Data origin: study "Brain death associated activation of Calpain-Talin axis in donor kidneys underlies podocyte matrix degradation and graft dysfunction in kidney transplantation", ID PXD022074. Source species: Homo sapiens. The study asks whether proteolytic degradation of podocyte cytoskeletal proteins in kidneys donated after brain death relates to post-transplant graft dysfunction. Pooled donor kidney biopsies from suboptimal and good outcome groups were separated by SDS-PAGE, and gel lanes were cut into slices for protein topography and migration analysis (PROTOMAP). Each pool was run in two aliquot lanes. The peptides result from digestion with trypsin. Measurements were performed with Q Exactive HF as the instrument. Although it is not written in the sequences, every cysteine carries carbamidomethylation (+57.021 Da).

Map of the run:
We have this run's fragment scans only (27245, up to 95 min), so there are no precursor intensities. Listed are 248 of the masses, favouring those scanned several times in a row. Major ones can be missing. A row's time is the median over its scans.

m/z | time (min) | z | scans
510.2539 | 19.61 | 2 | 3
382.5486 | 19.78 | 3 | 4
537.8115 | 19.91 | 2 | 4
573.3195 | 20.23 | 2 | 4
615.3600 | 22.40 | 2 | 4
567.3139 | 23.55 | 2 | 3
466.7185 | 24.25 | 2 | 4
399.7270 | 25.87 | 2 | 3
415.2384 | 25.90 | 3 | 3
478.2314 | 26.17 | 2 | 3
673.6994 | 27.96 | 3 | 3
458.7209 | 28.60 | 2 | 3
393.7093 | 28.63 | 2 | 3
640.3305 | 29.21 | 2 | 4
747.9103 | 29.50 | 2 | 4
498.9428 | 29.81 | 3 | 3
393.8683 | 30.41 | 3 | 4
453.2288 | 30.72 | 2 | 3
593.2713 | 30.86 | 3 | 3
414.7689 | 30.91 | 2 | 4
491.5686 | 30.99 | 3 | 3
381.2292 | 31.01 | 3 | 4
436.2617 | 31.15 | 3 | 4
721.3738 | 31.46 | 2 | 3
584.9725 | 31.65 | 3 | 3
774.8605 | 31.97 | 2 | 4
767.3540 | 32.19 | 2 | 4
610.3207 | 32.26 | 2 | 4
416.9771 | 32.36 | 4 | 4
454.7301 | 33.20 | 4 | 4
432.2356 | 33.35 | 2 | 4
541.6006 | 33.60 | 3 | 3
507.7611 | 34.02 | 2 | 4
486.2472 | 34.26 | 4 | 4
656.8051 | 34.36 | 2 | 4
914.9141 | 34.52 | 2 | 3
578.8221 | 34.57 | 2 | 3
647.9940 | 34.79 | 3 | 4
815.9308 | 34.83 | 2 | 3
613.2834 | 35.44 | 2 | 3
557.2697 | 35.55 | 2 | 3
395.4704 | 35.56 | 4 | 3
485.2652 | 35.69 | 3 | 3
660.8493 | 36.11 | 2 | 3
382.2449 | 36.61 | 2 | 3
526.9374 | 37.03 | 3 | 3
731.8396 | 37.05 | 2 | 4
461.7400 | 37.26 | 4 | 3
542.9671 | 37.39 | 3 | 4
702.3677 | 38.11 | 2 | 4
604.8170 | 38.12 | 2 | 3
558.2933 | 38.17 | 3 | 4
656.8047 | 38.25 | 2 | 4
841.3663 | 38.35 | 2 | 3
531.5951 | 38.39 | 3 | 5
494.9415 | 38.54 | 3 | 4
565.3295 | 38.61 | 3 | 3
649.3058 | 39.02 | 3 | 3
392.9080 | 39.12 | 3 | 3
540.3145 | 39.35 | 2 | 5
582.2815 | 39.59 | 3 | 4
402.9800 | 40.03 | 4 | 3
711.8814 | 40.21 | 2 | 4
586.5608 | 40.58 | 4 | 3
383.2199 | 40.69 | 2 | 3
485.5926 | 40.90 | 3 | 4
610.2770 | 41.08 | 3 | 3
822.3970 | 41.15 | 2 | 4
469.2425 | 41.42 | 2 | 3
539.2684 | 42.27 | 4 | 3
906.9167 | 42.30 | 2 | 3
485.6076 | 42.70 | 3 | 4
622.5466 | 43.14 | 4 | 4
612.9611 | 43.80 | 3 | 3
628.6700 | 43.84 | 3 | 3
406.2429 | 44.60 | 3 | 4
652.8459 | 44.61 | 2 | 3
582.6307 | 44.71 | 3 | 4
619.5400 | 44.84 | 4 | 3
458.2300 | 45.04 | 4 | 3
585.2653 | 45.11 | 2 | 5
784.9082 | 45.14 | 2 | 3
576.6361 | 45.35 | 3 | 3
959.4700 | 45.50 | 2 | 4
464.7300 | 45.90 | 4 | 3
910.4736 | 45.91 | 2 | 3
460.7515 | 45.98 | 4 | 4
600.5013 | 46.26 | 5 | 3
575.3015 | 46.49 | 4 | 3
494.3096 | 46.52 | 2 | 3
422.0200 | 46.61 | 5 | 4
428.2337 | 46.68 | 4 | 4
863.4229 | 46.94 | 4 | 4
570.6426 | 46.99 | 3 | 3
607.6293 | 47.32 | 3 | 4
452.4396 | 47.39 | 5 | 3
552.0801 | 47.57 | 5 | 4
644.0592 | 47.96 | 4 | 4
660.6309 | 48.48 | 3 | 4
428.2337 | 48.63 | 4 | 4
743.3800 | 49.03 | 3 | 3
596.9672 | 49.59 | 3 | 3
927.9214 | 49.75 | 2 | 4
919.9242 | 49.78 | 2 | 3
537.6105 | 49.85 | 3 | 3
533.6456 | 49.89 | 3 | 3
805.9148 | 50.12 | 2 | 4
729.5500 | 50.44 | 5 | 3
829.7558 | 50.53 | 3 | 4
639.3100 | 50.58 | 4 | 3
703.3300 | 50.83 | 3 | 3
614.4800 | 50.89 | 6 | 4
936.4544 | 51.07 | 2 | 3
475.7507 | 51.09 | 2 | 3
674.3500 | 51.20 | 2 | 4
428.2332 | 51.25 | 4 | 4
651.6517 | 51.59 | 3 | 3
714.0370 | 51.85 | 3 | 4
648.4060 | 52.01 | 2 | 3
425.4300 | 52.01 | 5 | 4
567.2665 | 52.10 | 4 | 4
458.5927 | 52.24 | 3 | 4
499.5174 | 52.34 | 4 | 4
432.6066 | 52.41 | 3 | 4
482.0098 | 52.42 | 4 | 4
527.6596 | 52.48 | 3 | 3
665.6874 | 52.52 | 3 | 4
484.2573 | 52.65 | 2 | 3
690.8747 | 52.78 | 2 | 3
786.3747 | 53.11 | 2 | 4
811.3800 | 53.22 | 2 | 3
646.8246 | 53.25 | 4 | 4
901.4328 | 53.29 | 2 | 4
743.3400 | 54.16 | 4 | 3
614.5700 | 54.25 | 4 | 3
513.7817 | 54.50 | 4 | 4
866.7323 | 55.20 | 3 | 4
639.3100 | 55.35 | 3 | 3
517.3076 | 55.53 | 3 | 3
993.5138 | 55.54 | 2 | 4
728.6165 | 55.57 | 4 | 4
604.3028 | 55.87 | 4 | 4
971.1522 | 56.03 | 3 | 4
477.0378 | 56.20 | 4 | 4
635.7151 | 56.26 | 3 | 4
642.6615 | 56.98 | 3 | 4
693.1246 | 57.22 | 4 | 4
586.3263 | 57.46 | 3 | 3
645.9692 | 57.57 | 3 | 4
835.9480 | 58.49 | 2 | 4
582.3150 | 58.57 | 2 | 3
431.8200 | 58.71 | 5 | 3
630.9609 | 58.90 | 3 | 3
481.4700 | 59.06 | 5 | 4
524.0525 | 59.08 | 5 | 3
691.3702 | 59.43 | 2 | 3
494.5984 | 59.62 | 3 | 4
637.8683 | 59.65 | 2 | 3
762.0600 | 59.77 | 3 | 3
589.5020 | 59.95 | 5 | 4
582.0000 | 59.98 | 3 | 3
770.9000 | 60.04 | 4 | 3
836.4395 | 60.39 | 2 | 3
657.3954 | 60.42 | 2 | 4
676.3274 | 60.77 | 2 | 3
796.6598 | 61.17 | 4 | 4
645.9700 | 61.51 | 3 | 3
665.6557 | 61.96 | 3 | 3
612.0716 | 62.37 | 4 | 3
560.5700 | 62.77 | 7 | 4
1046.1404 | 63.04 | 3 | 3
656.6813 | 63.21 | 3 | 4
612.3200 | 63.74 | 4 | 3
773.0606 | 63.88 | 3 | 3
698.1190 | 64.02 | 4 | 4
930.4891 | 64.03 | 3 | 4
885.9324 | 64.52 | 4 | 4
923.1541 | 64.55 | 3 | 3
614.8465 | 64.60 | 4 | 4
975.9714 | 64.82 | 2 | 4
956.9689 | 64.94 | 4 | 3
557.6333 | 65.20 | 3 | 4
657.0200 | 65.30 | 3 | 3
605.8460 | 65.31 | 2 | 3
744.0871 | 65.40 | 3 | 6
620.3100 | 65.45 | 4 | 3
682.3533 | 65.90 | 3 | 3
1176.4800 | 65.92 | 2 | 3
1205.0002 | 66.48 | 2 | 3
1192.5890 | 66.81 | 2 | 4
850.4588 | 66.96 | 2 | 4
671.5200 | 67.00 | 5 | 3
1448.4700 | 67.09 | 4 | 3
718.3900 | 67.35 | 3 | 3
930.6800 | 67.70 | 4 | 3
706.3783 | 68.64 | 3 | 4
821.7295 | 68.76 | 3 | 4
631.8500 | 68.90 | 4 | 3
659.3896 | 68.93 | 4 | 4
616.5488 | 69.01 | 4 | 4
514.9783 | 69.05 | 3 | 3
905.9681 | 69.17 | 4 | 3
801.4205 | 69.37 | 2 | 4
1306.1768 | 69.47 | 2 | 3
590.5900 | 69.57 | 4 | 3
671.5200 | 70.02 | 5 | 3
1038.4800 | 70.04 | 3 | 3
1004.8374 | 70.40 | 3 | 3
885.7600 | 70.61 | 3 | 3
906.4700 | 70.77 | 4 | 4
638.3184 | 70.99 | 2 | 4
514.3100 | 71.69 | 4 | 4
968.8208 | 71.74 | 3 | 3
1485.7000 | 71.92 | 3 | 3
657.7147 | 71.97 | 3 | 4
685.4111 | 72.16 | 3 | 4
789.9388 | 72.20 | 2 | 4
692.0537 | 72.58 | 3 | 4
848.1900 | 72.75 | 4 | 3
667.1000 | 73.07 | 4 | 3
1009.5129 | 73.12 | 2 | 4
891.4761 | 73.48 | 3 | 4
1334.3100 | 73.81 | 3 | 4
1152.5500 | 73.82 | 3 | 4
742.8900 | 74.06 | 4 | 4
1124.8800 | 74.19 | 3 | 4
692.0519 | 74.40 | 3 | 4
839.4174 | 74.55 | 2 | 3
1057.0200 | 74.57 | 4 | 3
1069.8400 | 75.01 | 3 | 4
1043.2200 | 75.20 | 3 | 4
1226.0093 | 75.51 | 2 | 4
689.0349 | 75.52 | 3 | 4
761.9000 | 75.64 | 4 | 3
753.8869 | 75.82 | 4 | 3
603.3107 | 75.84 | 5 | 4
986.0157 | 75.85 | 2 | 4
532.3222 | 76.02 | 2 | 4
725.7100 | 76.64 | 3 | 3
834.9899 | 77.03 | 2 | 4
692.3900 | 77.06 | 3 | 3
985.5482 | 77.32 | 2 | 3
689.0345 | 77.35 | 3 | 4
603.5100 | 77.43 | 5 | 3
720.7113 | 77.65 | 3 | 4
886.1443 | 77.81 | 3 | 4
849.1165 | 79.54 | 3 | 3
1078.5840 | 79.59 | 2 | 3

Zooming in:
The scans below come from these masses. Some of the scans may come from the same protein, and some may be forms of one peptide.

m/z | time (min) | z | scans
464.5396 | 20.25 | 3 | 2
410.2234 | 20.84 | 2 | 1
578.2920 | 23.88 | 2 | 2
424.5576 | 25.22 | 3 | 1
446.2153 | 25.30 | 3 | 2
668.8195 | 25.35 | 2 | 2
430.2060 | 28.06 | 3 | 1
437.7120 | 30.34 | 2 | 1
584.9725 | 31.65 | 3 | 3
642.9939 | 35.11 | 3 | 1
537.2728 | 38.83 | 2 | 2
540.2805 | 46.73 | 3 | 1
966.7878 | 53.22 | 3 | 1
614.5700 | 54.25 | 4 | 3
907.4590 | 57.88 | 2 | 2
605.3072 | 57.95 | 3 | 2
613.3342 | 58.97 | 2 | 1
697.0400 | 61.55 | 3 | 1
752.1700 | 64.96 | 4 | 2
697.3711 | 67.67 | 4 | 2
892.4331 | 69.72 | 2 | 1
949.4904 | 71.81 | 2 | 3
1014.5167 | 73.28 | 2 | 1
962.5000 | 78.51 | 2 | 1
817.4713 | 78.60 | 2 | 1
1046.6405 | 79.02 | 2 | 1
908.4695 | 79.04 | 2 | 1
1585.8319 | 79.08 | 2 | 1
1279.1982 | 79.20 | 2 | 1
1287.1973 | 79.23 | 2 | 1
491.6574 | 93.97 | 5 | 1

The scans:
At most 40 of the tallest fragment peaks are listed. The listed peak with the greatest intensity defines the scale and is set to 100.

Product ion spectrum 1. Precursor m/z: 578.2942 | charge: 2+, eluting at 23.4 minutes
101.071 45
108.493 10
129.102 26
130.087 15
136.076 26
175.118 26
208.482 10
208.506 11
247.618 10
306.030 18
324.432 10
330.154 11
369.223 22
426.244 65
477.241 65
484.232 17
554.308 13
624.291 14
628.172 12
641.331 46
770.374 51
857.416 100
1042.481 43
Matched peaks: 175.118 y1; 369.223 y3; 426.244 y4; 554.308 y5; 641.331 y6; 770.374 y7; 857.416 y8; 1042.481 y10; 484.232 y9-H2O(2+); 101.071 immonium Q
Candidate: LGQSESQGPPR, probability 99%
Protein: 26S proteasome non-ATPase regulatory subunit 9 (PSMD9, O00233)

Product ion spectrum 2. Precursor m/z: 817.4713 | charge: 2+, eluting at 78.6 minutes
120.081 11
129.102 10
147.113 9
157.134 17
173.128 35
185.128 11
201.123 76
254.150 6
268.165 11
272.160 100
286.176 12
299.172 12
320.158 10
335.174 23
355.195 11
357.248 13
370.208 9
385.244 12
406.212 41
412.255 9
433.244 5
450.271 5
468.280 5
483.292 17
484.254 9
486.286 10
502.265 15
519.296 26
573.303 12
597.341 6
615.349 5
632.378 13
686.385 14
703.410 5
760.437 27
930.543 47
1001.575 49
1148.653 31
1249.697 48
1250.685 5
Matched peaks: 147.113 y1; 335.174 y3; 406.212 y4; 519.296 y5; 632.378 y6; 703.410 y7; 760.437 y8; 930.543 y10; 1001.575 y11; 1148.653 y12; 1249.697 y13; 201.123 b2; 272.160 b3; 385.244 b4; 486.286 b5; 129.102 y1-H2O; 502.265 y5-NH3; 254.150 b3-H2O; 468.280 b5-H2O; 615.349 b6-H2O; 686.385 b7-H2O; 173.128 a2; 357.248 a4; 157.134 internal LA-CO; 185.128 internal LA; 268.165 internal AIT-H2O; 286.176 internal AIT; 299.172 internal AIGG; 320.158 internal TFA; 433.244 internal AITF; 120.081 immonium F
Candidate: SLAITFAIGGALLAGMK, probability 99%
Protein: Protein SCO1 homolog, mitochondrial (SCO1, O75880)

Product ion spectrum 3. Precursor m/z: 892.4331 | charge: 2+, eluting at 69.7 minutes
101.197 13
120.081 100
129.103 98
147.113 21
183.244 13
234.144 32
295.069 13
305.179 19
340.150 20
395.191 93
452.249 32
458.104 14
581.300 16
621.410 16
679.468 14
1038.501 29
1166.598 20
Matched peaks: 147.113 y1; 234.144 y2; 305.179 y3; 452.249 y4; 581.300 y5; 1038.501 y9; 1166.598 y10; 340.150 b3; 129.103 y1-H2O; 120.081 immonium F
Candidate: (-17.03)-QLDMFKTNLEEFASK, probability 99%
Protein: Vacuolar-sorting protein SNF8 (SNF8, Q96H20)

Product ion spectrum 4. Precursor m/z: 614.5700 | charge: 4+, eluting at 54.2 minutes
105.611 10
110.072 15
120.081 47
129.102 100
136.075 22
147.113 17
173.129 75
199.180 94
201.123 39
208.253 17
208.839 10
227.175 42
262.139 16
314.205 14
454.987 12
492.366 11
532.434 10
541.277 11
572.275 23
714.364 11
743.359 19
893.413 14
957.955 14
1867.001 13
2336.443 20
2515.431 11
Matched peaks: 147.113 y1; 262.139 y2; 572.275 y4; 893.413 y15(2+); 957.955 y16(2+); 714.364 y18(3+); 743.359 y19(3+); 227.175 b2; 314.205 b3; 129.102 y1-H2O; 199.180 a2; 173.129 internal LS-CO; 201.123 internal LS; 110.072 immonium H; 120.081 immonium F; 136.075 immonium Y
Candidate: LLSLLEKDEFKSGAHVDFYDK selected as M+1, probability 90%
Protein: Sepiapterin reductase (SPR, P35270)

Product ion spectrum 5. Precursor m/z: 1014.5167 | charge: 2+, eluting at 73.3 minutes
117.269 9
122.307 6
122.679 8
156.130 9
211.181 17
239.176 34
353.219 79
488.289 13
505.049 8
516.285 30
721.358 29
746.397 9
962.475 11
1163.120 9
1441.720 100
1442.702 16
Matched peaks: 746.397 y6; 962.475 y8; 1441.720 y13; 721.358 y13(2+); 239.176 b2; 353.219 b3; 516.285 b4; 211.181 a2; 488.289 a4
Candidate: (+26.02)-VLNYAPGPLDTDMQQLAR, probability 40%
Protein: Sepiapterin reductase (SPR, P35270), if the peptide is right

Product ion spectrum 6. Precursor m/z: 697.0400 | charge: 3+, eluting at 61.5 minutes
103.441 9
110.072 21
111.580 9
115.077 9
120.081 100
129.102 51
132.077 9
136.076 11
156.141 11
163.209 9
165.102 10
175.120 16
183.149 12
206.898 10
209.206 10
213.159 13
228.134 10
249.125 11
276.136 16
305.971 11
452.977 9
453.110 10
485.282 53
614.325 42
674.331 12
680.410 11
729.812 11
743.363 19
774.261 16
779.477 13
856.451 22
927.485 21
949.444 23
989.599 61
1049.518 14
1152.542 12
Matched peaks: 175.120 y1; 485.282 y4; 614.325 y5; 743.363 y6; 856.451 y7; 927.485 y8; 674.331 b6; 949.444 b8; 213.159 internal VL; 228.134 internal QV; 276.136 internal FQ; 120.081 immonium F
Candidate: AARDM(+15.99)LFQVLALEEPNVR selected as M+1, probability 90%
Protein: Sepiapterin reductase (SPR, P35270)

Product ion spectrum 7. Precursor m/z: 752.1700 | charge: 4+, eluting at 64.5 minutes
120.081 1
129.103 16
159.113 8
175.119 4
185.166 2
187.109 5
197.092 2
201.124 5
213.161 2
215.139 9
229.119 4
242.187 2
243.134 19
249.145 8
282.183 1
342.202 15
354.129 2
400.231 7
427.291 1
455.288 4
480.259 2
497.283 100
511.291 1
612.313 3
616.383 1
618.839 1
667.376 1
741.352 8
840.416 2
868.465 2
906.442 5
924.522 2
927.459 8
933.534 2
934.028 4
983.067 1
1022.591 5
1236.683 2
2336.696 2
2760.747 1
Matched peaks: 175.119 y1; 400.231 y3; 497.283 y4; 249.145 y4(2+); 612.313 y5; 741.352 y6; 840.416 y7; 927.459 y8; 243.134 b2; 342.202 b3; 455.288 b4; 1022.591 b10; 1236.683 b12; 618.839 b12(2+); 933.534 b18(2+); 983.067 b19(2+); 480.259 y4-NH3; 924.522 b18-H2O(2+); 215.139 a2; 427.291 a4; 159.113 internal SV-CO; 185.166 internal VI-CO; 187.109 internal SV; 201.124 internal LS; 213.161 internal VI; 229.119 internal EV; 242.187 internal IK; 934.028 b18(2+)+i
Candidate: IEVIKPGDLGVDLTSKLSVISVEDPPQR selected as M+1, probability 90%
Protein: Electron transfer flavoprotein subunit beta (ETFB, P38117)

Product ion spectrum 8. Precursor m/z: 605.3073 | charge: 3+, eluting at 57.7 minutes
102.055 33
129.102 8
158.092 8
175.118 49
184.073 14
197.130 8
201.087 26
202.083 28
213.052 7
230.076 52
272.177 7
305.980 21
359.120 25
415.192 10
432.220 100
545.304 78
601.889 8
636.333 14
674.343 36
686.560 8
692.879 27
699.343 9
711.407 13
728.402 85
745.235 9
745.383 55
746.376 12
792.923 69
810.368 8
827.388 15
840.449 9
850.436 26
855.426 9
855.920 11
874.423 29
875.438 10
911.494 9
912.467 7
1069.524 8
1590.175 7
Matched peaks: 175.118 y1; 432.220 y4; 545.304 y5; 674.343 y6; 745.383 y7; 874.423 y8; 636.333 y11(2+); 692.879 y12(2+); 728.402 y13(2+); 792.923 y14(2+); 850.436 y15(2+); 230.076 b2; 359.120 b3; 699.343 b6; 827.388 b7; 1069.524 b9; 158.092 y1-NH3; 415.192 y4-NH3; 213.052 b2-NH3; 810.368 b7-NH3; 202.083 a2; 201.087 internal EA; 102.055 immonium E
Candidate: NDEALRQLEAELGAER, probability 99%
Protein: Sepiapterin reductase (SPR, P35270)

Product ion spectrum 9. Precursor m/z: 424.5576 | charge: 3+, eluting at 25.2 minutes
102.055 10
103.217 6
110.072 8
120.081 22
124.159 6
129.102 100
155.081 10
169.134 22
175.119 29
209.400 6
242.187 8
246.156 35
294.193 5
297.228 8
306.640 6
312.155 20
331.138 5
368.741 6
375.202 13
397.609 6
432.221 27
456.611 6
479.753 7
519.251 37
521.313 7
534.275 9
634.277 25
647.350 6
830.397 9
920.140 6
Matched peaks: 175.119 y1; 246.156 y2; 375.202 y3; 432.221 y4; 519.251 y5; 634.277 y6; 830.397 y8; 479.753 y9(2+); 521.313 b5-H2O; 102.055 a1; 242.187 internal LK; 312.155 internal PVD
Candidate: EALKPVDSGEAR, probability 99%
Protein: Elongator complex protein 6 (ELP6, Q0PNE2)

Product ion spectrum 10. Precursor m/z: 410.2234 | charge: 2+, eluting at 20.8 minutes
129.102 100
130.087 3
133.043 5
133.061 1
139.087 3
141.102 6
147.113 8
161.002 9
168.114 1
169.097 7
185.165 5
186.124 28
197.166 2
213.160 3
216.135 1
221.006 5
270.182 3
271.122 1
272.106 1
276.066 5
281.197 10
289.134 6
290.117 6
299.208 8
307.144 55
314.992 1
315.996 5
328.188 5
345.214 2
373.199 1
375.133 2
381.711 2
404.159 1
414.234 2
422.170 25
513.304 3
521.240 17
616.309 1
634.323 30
Matched peaks: 147.113 y1; 307.144 y2; 422.170 y3; 521.240 y4; 634.323 y5; 381.711 y6(2+); 186.124 b2; 299.208 b3; 513.304 b5; 129.102 y1-H2O; 130.087 y1-NH3; 289.134 y2-H2O; 290.117 y2-NH3; 404.159 y3-H2O; 616.309 y5-H2O; 373.199 y6-NH3(2+); 168.114 b2-H2O; 169.097 b2-NH3; 281.197 b3-H2O; 185.165 internal LV-CO; 213.160 internal LV; 276.066 internal DC; 328.188 internal LVD; 375.133 internal VDC; 133.043 immonium C(cam)
Candidate: GKLVDCK, probability 99%
Protein: Sepiapterin reductase (SPR, P35270)

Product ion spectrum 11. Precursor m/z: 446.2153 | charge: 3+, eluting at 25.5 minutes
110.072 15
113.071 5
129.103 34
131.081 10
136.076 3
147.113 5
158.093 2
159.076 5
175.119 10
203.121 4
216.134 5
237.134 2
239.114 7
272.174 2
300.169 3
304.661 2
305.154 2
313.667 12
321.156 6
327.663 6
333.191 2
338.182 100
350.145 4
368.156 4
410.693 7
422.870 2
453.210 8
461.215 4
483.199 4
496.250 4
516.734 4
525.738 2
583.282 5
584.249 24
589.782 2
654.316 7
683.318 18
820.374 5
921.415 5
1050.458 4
Matched peaks: 175.119 y1; 338.182 y2; 453.210 y3; 584.249 y4; 683.318 y5; 820.374 y6; 410.693 y6(2+); 921.415 y7; 461.215 y7(2+); 1050.458 y8; 525.738 y8(2+); 589.782 y9(2+); 159.076 b2; 654.316 b6; 327.663 b6(2+); 158.093 y1-NH3; 321.156 y2-NH3; 516.734 y8-H2O(2+); 131.081 a2; 216.134 internal SK; 237.134 internal HV; 239.114 internal TH; 350.145 internal ETH-H2O; 368.156 internal ETH; 483.199 internal HVMD; 496.250 internal KETH; 110.072 immonium H; 136.076 immonium Y
Candidate: ASKETHVMDYR, probability 99%
Protein: Proteasome activator complex subunit 2 (PSME2, Q9UL46)

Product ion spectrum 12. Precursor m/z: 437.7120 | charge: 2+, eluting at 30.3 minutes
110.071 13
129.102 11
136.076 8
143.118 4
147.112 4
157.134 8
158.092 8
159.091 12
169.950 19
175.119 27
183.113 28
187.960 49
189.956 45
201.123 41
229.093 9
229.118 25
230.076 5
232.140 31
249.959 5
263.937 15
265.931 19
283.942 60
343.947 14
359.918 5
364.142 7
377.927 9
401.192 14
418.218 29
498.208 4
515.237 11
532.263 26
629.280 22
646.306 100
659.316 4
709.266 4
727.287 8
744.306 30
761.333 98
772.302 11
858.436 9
Matched peaks: 175.119 y1; 232.140 y2; 418.218 y3; 532.263 y4; 646.306 y5; 761.333 y6; 229.118 b2; 158.092 y1-NH3; 401.192 y3-NH3; 515.237 y4-NH3; 629.280 y5-NH3; 744.306 y6-NH3; 201.123 a2; 229.093 internal NN; 230.076 internal DN; 159.091 immonium W
Candidate: LDNNWGR, probability 99%
Protein: Galectin-3 (LGALS3, P17931)

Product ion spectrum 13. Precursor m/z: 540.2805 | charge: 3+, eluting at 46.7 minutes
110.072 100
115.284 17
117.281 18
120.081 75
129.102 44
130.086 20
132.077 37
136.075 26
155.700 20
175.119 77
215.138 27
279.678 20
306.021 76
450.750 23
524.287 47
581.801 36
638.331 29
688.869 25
Matched peaks: 175.119 y1; 279.678 y4(2+); 450.750 y7(2+); 524.287 y8(2+); 581.801 y9(2+); 638.331 y10(2+); 688.869 y11(2+); 215.138 internal TI; 120.081 immonium F
Candidate: NQTIDFLNDNIRR, probability 99%
Protein: Tetraspanin-15 (TSPAN15, O95858)

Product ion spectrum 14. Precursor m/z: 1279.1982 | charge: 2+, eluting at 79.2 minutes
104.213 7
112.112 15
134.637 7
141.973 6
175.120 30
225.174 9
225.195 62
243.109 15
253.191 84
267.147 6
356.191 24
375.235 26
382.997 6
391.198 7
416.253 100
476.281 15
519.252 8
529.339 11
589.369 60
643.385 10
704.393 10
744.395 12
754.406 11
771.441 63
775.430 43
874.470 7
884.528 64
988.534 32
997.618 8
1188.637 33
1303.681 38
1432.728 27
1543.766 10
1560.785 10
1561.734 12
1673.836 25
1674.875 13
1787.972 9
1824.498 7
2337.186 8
Matched peaks: 175.120 y1; 375.235 y3; 476.281 y4; 589.369 y5; 704.393 y6; 775.430 y7; 988.534 y9; 1303.681 y12; 1432.728 y13; 1560.785 y14; 253.191 b2; 416.253 b3; 529.339 b4; 643.385 b5; 771.441 b6; 884.528 b7; 997.618 b8; 1543.766 y14-NH3; 754.406 b6-NH3; 112.112 a1; 225.195 a2; 243.109 internal NQ; 356.191 internal LNQ; 391.198 internal YLN; 519.252 internal YLNQ
Candidate: (+26.02)-IIYLNQLLQEDSLNVADLTSLR, probability 90%
Protein: Proteasome activator complex subunit 2 (PSME2, Q9UL46)

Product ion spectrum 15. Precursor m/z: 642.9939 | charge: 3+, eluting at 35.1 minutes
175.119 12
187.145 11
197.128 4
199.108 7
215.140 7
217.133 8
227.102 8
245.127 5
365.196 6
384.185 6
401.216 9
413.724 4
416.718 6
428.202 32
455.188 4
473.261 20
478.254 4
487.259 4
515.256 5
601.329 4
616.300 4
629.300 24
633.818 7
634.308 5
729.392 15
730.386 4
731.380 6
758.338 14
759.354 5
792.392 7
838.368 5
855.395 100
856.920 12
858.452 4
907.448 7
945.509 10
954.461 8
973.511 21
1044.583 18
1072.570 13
Matched peaks: 175.119 y1; 401.216 y3; 515.256 y4; 629.300 y5; 758.338 y6; 855.395 y7; 428.202 y7(2+); 954.461 y8; 792.392 y13(2+); 856.920 y14(2+); 907.448 y15(2+); 215.140 b2; 601.329 b5; 729.392 b6; 365.196 b6(2+); 413.724 b7(2+); 973.511 b8; 487.259 b8(2+); 1072.570 b9; 384.185 y3-NH3; 838.368 y7-NH3; 197.128 b2-H2O; 478.254 b8-H2O(2+); 187.145 a2; 945.509 a8; 1044.583 a9; 199.108 internal PE-CO; 217.133 internal PF-CO; 227.102 internal PE; 245.127 internal PF; 455.188 internal PENN
Candidate: LTETRQPFVPENNPER, probability 99%
Protein: Surfeit locus protein 1 (SURF1, Q15526)

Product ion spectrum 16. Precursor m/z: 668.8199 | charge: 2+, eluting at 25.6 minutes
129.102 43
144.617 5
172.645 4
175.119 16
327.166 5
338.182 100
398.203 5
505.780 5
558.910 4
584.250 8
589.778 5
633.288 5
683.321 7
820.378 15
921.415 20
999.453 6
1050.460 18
Same neutral mass as scan 11, at another charge and at about the same time. Shared peaks include that scan's y1, y2, y4, y5, y6, y7, y8 and y9(2+).
Matched peaks: 175.119 y1; 338.182 y2; 584.250 y4; 683.321 y5; 820.378 y6; 921.415 y7; 1050.460 y8; 589.778 y9(2+); 999.453 b9; 398.203 b4-H2O
Candidate: ASKETHVMDYR, probability 99%
Protein: Proteasome activator complex subunit 2 (PSME2, Q9UL46)

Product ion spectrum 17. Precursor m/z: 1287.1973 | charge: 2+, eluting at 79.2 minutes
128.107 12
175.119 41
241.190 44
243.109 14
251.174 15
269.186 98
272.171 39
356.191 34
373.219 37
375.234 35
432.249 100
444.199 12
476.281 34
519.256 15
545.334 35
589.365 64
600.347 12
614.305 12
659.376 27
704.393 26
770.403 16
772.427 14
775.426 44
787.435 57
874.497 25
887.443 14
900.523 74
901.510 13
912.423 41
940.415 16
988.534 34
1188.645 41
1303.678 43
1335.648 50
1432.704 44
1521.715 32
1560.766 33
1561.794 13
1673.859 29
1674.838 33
Relative to scan 14, the neutral mass is about 16.00 Da heavier. Shared peaks include scan 14's y4, y5, y6, y7, y9, y12, y13 and y14. Moved by the same mass: scan 14's b2 to 269.186, b3 to 432.249, b4 to 545.334, b5 to 659.376, b6 to 787.435.
Matched peaks: 175.119 y1; 375.234 y3; 476.281 y4; 589.365 y5; 704.393 y6; 775.426 y7; 874.497 y8; 988.534 y9; 1188.645 y11; 1303.678 y12; 1432.704 y13; 1560.766 y14; 1673.859 y15; 269.186 b2; 432.249 b3; 545.334 b4; 659.376 b5; 787.435 b6; 900.523 b7; 251.174 b2-H2O; 770.403 b6-NH3; 128.107 a1; 241.190 a2; 243.109 internal NQ; 356.191 internal LNQ; 519.256 internal YLNQ
Candidate: (+42.01)-IIYLNQLLQEDSLNVADLTSLR, probability 85%
Protein: Proteasome activator complex subunit 2 (PSME2, Q9UL46)

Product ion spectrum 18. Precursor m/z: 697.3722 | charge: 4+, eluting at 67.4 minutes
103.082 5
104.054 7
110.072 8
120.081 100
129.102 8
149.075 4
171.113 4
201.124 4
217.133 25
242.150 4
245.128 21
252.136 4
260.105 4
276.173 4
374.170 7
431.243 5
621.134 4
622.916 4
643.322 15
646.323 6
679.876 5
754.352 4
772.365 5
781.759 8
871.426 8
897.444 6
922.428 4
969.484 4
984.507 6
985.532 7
Matched peaks: 431.243 y3; 643.322 y5; 772.365 y6; 871.426 y7; 984.507 y8; 129.102 y1-H2O; 276.173 y2-H2O; 754.352 y6-H2O; 217.133 internal FP-CO; 242.150 internal IQ; 245.128 internal FP; 374.170 internal PFE; 646.323 internal PFESGK; 110.072 immonium H; 120.081 immonium F
Candidate: (-17.03)-QSVFPFESGKPFKIQVLVEPDHFK, probability 60%
Protein: Galectin-3 (LGALS3, P17931), if the peptide is right

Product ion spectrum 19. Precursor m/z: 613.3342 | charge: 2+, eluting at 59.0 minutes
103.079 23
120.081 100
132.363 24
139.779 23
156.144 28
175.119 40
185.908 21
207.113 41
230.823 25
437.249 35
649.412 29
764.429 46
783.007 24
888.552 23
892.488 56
Matched peaks: 175.119 y1; 437.249 y3; 764.429 y6; 892.488 y7; 207.113 a2; 120.081 immonium F
Candidate: FSVQDVIYVR, probability 99%
Protein: Tetraspanin-15 (TSPAN15, O95858)

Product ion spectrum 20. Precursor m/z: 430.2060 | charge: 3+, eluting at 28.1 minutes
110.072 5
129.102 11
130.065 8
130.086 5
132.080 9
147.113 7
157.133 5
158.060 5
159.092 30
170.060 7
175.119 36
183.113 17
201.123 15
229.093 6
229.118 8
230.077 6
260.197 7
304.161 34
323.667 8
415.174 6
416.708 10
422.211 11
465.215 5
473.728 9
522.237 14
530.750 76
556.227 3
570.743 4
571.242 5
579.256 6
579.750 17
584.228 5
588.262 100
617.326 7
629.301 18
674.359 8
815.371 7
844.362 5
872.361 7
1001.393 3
Matched peaks: 175.119 y1; 304.161 y2; 323.667 y5(2+); 416.708 y6(2+); 473.728 y7(2+); 530.750 y8(2+); 588.262 y9(2+); 229.118 b2; 629.301 y5-NH3; 465.215 y7-NH3(2+); 522.237 y8-NH3(2+); 579.256 y9-H2O(2+); 579.750 y9-NH3(2+); 201.123 a2; 229.093 internal NN; 230.077 internal DN; 415.174 internal NNW; 159.092 immonium W
Candidate: LDNNWGREER, probability 99%
Protein: Galectin-3 (LGALS3, P17931)

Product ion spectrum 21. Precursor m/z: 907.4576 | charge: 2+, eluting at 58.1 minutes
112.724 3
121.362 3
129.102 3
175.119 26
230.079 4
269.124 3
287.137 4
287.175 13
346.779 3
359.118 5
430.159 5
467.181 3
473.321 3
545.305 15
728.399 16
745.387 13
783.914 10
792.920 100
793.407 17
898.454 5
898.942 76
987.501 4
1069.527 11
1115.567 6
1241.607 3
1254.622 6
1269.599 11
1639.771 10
The same neutral mass as scan 8, at another charge and at about the same time. Shared peaks include scan 8's b2, b3, b9, y1, y5, y7, y13(2+) and y14(2+).
Matched peaks: 175.119 y1; 545.305 y5; 745.387 y7; 987.501 y9; 1115.567 y10; 728.399 y13(2+); 792.920 y14(2+); 230.079 b2; 359.118 b3; 430.159 b4; 1069.527 b9; 1269.599 b11; 1639.771 b15; 287.137 y2-NH3; 1254.622 y11-NH3; 783.914 y14-H2O(2+); 1241.607 a11; 898.454 p-H2O(2+); 898.942 p-NH3(2+)
Candidate: NDEALRQLEAELGAER, probability 99%
Protein: Sepiapterin reductase (SPR, P35270)

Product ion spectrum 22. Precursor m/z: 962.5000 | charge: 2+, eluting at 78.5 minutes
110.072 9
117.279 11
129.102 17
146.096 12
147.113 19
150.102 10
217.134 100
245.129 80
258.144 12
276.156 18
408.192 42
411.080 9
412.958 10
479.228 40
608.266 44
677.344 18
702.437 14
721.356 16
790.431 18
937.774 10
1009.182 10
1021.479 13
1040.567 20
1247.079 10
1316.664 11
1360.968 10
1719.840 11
Matched peaks: 147.113 y1; 276.156 y2; 677.344 y6; 790.431 y7; 1040.567 y9; 245.129 b2; 408.192 b3; 479.228 b4; 608.266 b5; 721.356 b6; 1021.479 b8; 129.102 y1-H2O; 258.144 y2-H2O; 1316.664 b11-H2O; 217.134 a2; 110.072 immonium H
Candidate: (+26.02)-AFYAELYHIISSNLEK, probability 90%
Protein: Proteasome activator complex subunit 2 (PSME2, Q9UL46)

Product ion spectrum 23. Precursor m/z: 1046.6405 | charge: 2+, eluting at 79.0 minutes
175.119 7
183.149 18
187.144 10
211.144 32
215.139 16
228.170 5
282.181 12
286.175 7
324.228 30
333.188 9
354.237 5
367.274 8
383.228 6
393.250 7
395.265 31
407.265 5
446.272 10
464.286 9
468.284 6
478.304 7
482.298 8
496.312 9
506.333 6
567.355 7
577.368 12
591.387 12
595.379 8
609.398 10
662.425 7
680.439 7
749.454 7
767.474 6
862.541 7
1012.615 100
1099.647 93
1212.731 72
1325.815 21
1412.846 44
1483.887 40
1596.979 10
Matched peaks: nothing assigned
Candidate: no confident match

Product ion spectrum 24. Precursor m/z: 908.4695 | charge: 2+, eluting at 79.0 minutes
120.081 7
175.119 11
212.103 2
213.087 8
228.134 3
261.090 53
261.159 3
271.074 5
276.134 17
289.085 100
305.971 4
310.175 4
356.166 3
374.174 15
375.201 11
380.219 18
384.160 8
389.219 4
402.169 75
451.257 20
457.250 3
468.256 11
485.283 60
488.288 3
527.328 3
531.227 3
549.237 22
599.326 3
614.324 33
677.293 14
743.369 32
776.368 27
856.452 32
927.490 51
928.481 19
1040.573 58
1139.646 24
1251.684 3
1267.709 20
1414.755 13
Matched peaks: 175.119 y1; 485.283 y4; 614.324 y5; 743.369 y6; 856.452 y7; 927.490 y8; 1040.573 y9; 1139.646 y10; 1267.709 y11; 289.085 b2; 402.169 b3; 549.237 b4; 677.293 b5; 776.368 b6; 468.256 y4-NH3; 271.074 b2-H2O; 384.160 b3-H2O; 531.227 b4-H2O; 261.090 a2; 374.174 a3; 212.103 internal PN; 228.134 internal QV; 261.159 internal LF; 276.134 internal FQ; 375.201 internal FQV; 389.219 internal LFQ; 488.288 internal LFQV; 120.081 immonium F
Candidate: (+26.02)-DM(+15.99)LFQVLALEEPNVR, probability 85%
Protein: Sepiapterin reductase (SPR, P35270)

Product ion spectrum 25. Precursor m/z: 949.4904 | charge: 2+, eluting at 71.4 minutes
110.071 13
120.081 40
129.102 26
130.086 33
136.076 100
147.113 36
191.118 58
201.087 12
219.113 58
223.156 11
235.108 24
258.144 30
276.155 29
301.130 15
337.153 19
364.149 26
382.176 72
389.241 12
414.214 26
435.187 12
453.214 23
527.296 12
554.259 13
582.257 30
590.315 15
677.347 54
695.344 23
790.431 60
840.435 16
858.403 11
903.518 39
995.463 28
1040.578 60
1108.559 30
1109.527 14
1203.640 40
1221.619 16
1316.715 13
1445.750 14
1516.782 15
Compared with scan 22, the neutral mass is about 26.02 Da lighter. The peaks in common include that scan's y1, y2, y6, y7 and y9. Shifted by that mass: that scan's b2 to 219.113, b3 to 382.176, b4 to 453.214, b5 to 582.257, b6 to 695.344.
Matched peaks: 147.113 y1; 276.155 y2; 389.241 y3; 590.315 y5; 677.347 y6; 790.431 y7; 903.518 y8; 1040.578 y9; 1203.640 y10; 1316.715 y11; 1445.750 y12; 840.435 y14(2+); 219.113 b2; 382.176 b3; 453.214 b4; 582.257 b5; 695.344 b6; 858.403 b7; 995.463 b8; 1108.559 b9; 1221.619 b10; 129.102 y1-H2O; 130.086 y1-NH3; 258.144 y2-H2O; 191.118 a2; 554.259 a5; 201.087 internal AE; 235.108 internal YA; 301.130 internal YH; 364.149 internal YAE; 414.214 internal LYH; 527.296 internal LYHI; 110.071 immonium H; 120.081 immonium F; 136.076 immonium Y
Candidate: AFYAELYHIISSNLEK, probability 99%
Protein: Proteasome activator complex subunit 2 (PSME2, Q9UL46)

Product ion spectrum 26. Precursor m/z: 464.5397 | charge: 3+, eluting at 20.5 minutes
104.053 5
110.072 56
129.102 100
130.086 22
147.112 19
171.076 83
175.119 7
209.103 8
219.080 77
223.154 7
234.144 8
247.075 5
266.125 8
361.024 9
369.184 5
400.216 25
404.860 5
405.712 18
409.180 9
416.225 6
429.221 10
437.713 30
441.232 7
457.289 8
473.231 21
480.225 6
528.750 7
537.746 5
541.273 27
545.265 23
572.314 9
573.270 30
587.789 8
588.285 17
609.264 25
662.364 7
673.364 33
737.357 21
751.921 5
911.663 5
Matched peaks: 175.119 y1; 409.180 y3; 480.225 y4; 609.264 y5; 737.357 y6; 369.184 y6(2+); 437.713 y7(2+); 473.231 y8(2+); 537.746 y9(2+); 573.270 y10(2+); 247.075 b2; 416.225 y4-CH4SO; 545.265 y5-CH4SO; 673.364 y6-CH4SO; 405.712 y7-CH4SO(2+); 441.232 y8-CH4SO(2+); 528.750 y9-H2O(2+); 541.273 y10-CH4SO(2+); 219.080 a2; 104.053 immonium M; 110.072 immonium H
Candidate: DMAEAHKEAM(+15.99)SR, probability 99%
Protein: 26S proteasome non-ATPase regulatory subunit 9 (PSMD9, O00233)

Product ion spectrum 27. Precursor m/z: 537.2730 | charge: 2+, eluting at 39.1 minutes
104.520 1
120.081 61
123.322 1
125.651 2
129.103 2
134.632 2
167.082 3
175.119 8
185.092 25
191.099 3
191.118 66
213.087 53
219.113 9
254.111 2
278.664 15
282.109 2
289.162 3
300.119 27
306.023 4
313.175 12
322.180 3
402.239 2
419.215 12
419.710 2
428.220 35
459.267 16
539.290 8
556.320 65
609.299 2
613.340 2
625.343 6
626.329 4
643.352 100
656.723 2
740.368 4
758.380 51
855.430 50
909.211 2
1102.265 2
Matched peaks: 175.119 y1; 289.162 y2; 459.267 y4; 556.320 y5; 278.664 y5(2+); 643.352 y6; 322.180 y6(2+); 758.380 y7; 855.430 y8; 428.220 y8(2+); 219.113 b2; 539.290 y5-NH3; 625.343 y6-H2O; 626.329 y6-NH3; 313.175 y6-H2O(2+); 740.368 y7-H2O; 419.215 y8-H2O(2+); 419.710 y8-NH3(2+); 191.118 a2; 167.082 internal SP-H2O; 185.092 internal SP; 213.087 internal PD; 282.109 internal PDS-H2O; 300.119 internal PDS; 120.081 immonium F
Candidate: AFPDSPGLNR, probability 99%
Protein: Sepiapterin reductase (SPR, P35270)

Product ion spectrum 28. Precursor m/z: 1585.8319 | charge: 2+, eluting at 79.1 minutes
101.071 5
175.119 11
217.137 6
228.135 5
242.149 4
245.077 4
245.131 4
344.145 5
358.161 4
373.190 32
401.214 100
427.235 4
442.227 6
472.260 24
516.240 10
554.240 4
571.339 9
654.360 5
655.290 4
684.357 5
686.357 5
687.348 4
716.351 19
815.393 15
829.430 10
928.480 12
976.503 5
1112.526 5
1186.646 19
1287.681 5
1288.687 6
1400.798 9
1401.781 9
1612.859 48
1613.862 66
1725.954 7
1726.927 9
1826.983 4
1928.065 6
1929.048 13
Matched peaks: 175.119 y1; 401.214 y3; 516.240 y4; 716.351 y6; 829.430 y7; 976.503 y8; 1186.646 y10; 1287.681 y11; 1400.798 y12; 1612.859 y14; 1725.954 y15; 1826.983 y16; 1928.065 y17; 245.131 b2; 373.190 b3; 472.260 b4; 571.339 b5; 686.357 b6; 815.393 b7; 928.480 b8; 1112.526 b10-H2O; 217.137 a2; 228.135 internal QV; 242.149 internal IQ; 245.077 internal DE; 344.145 internal VDE; 358.161 internal DEI; 442.227 internal QVVD; 101.071 immonium Q; 1288.687 y11+i; 1613.862 y14+i
Candidate: MIQVVDEIDSITTLPDLTPLFISIDPER, probability 99%
Protein: Protein SCO1 homolog, mitochondrial (SCO1, O75880)

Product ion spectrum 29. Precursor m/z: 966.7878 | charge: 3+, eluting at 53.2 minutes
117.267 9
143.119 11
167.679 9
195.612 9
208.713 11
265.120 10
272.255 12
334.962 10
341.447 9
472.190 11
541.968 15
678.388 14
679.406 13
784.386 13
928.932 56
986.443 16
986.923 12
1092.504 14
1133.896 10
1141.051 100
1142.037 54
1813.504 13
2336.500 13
Matched peaks: 678.388 y5; 784.386 y13(2+); 928.932 y15(2+); 986.443 y16(2+); 1092.504 y18(2+); 1141.051 y19(2+); 472.190 b5-NH3; 143.119 a2
Candidate: GIGM(+15.99)NEPLVDCEGYPRSDVDLYQVR, probability 90%
Protein: 26S proteasome non-ATPase regulatory subunit 9 (PSMD9, O00233)

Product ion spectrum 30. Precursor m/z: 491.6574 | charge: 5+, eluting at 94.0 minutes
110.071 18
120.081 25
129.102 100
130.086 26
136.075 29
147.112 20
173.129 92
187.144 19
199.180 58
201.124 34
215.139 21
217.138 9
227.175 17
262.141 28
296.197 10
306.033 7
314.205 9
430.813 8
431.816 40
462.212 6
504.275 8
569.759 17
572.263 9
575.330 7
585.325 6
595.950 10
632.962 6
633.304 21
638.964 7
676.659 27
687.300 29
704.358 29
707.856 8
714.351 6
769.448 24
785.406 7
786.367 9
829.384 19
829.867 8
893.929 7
Matched peaks: 147.112 y1; 262.141 y2; 572.263 y4; 687.300 y5; 786.367 y6; 462.212 y7(2+); 569.759 y10(2+); 829.384 y14(2+); 595.950 y15(3+); 638.964 y16(3+); 676.659 y17(3+); 714.351 y18(3+); 227.175 b2; 314.205 b3; 129.102 y1-H2O; 130.086 y1-NH3; 296.197 b3-H2O; 199.180 a2; 173.129 internal LS-CO; 201.124 internal LS; 110.071 immonium H; 120.081 immonium F; 136.075 immonium Y
Candidate: LLSLLEKDEFKSGAHVDFYDK, probability 99%
Protein: Sepiapterin reductase (SPR, P35270)

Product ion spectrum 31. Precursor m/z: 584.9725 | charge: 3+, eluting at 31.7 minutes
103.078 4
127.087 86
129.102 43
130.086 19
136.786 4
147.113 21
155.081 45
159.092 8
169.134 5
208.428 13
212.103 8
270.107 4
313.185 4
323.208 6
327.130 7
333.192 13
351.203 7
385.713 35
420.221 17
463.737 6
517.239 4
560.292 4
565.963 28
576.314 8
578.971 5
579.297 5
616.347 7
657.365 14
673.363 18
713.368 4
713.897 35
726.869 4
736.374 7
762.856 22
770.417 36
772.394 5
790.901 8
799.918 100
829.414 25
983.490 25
Matched peaks: 147.113 y1; 333.192 y2; 420.221 y3; 616.347 y5; 673.363 y6; 770.417 y7; 385.713 y7(2+); 713.897 y13(2+); 799.918 y15(2+); 565.963 y16(3+); 155.081 b2; 212.103 b3; 327.130 b4; 983.490 b10; 129.102 y1-H2O; 130.086 y1-NH3; 127.087 a2; 578.971 p-H2O(3+); 579.297 p-NH3(3+); 270.107 internal PGD; 313.185 internal PSK; 351.203 internal PGPV; 159.092 immonium W
Candidate: GPGDSTRPSKPGPVSWK, probability 99%
Protein: Protein SCO1 homolog, mitochondrial (SCO1, O75880)

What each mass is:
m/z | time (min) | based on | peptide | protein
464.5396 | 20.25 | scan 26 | DMAEAHKEAM(+15.99)SR | PSMD9
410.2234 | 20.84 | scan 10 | GKLVDCK | SPR
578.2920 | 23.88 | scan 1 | LGQSESQGPPR | PSMD9
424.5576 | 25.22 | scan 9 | EALKPVDSGEAR | ELP6
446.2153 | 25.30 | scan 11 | ASKETHVMDYR | PSME2
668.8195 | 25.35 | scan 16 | ASKETHVMDYR | PSME2
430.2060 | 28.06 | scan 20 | LDNNWGREER | LGALS3
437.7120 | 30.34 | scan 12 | LDNNWGR | LGALS3
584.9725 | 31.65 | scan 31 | GPGDSTRPSKPGPVSWK | SCO1
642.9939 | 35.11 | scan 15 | LTETRQPFVPENNPER | SURF1
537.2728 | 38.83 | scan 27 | AFPDSPGLNR | SPR
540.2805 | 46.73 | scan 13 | NQTIDFLNDNIRR | TSPAN15
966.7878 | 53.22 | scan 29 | GIGM(+15.99)NEPLVDCEGYPRSDVDLYQVR | PSMD9
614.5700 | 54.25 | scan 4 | LLSLLEKDEFKSGAHVDFYDK selected as M+1 | SPR
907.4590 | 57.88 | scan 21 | NDEALRQLEAELGAER | SPR
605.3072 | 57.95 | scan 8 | NDEALRQLEAELGAER | SPR
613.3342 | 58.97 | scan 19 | FSVQDVIYVR | TSPAN15
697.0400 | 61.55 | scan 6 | AARDM(+15.99)LFQVLALEEPNVR selected as M+1 | SPR
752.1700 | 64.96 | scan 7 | IEVIKPGDLGVDLTSKLSVISVEDPPQR selected as M+1 | ETFB
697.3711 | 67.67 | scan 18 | (-17.03)-QSVFPFESGKPFKIQVLVEPDHFK (uncertain) | LGALS3, if the peptide is right
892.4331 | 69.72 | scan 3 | (-17.03)-QLDMFKTNLEEFASK | SNF8
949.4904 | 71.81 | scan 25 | AFYAELYHIISSNLEK | PSME2
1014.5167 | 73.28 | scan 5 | (+26.02)-VLNYAPGPLDTDMQQLAR (only a guess) | SPR, if the peptide is right
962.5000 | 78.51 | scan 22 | (+26.02)-AFYAELYHIISSNLEK | PSME2
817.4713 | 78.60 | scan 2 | SLAITFAIGGALLAGMK | SCO1
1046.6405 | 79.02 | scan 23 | not assigned | -
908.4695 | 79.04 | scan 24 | (+26.02)-DM(+15.99)LFQVLALEEPNVR | SPR
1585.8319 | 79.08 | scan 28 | MIQVVDEIDSITTLPDLTPLFISIDPER | SCO1
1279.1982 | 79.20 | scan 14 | (+26.02)-IIYLNQLLQEDSLNVADLTSLR | PSME2
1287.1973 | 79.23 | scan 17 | (+42.01)-IIYLNQLLQEDSLNVADLTSLR | PSME2
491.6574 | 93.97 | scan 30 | LLSLLEKDEFKSGAHVDFYDK | SPR

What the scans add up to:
- Scans 1, 26 and 29: 3 peptides of 26S proteasome non-ATPase regulatory subunit 9 (PSMD9, O00233). These scans cover residues 49-73, 111-122 and 124-134 of its 223 residues.
- Scans 2, 28 and 31: 3 peptides of Protein SCO1 homolog, mitochondrial (SCO1, O75880). These scans cover residues 80-113 and 180-207 of its 301 residues.
- Scans 4, 6, 8, 10, 21, 24, 27 and 30: 6 peptides of Sepiapterin reductase (SPR, P35270). These scans cover residues 43-58, 141-150, 175-192, 229-235 and 241-261 of its 261 residues. Scan 5 may belong here too.
- Scans 11, 14, 16, 17, 22 and 25: 3 peptides of Proteasome activator complex subunit 2 (PSME2, Q9UL46). These scans cover residues 40-61, 178-188 and 211-226 of its 239 residues.
- Scans 12 and 20: 2 peptides of Galectin-3 (LGALS3, P17931). These scans cover residues 177-186 of its 250 residues. Scan 18 may belong here too.
- Scans 13 and 19: 2 peptides of Tetraspanin-15 (TSPAN15, O95858). These scans cover residues 118-130 and 208-217 of its 294 residues.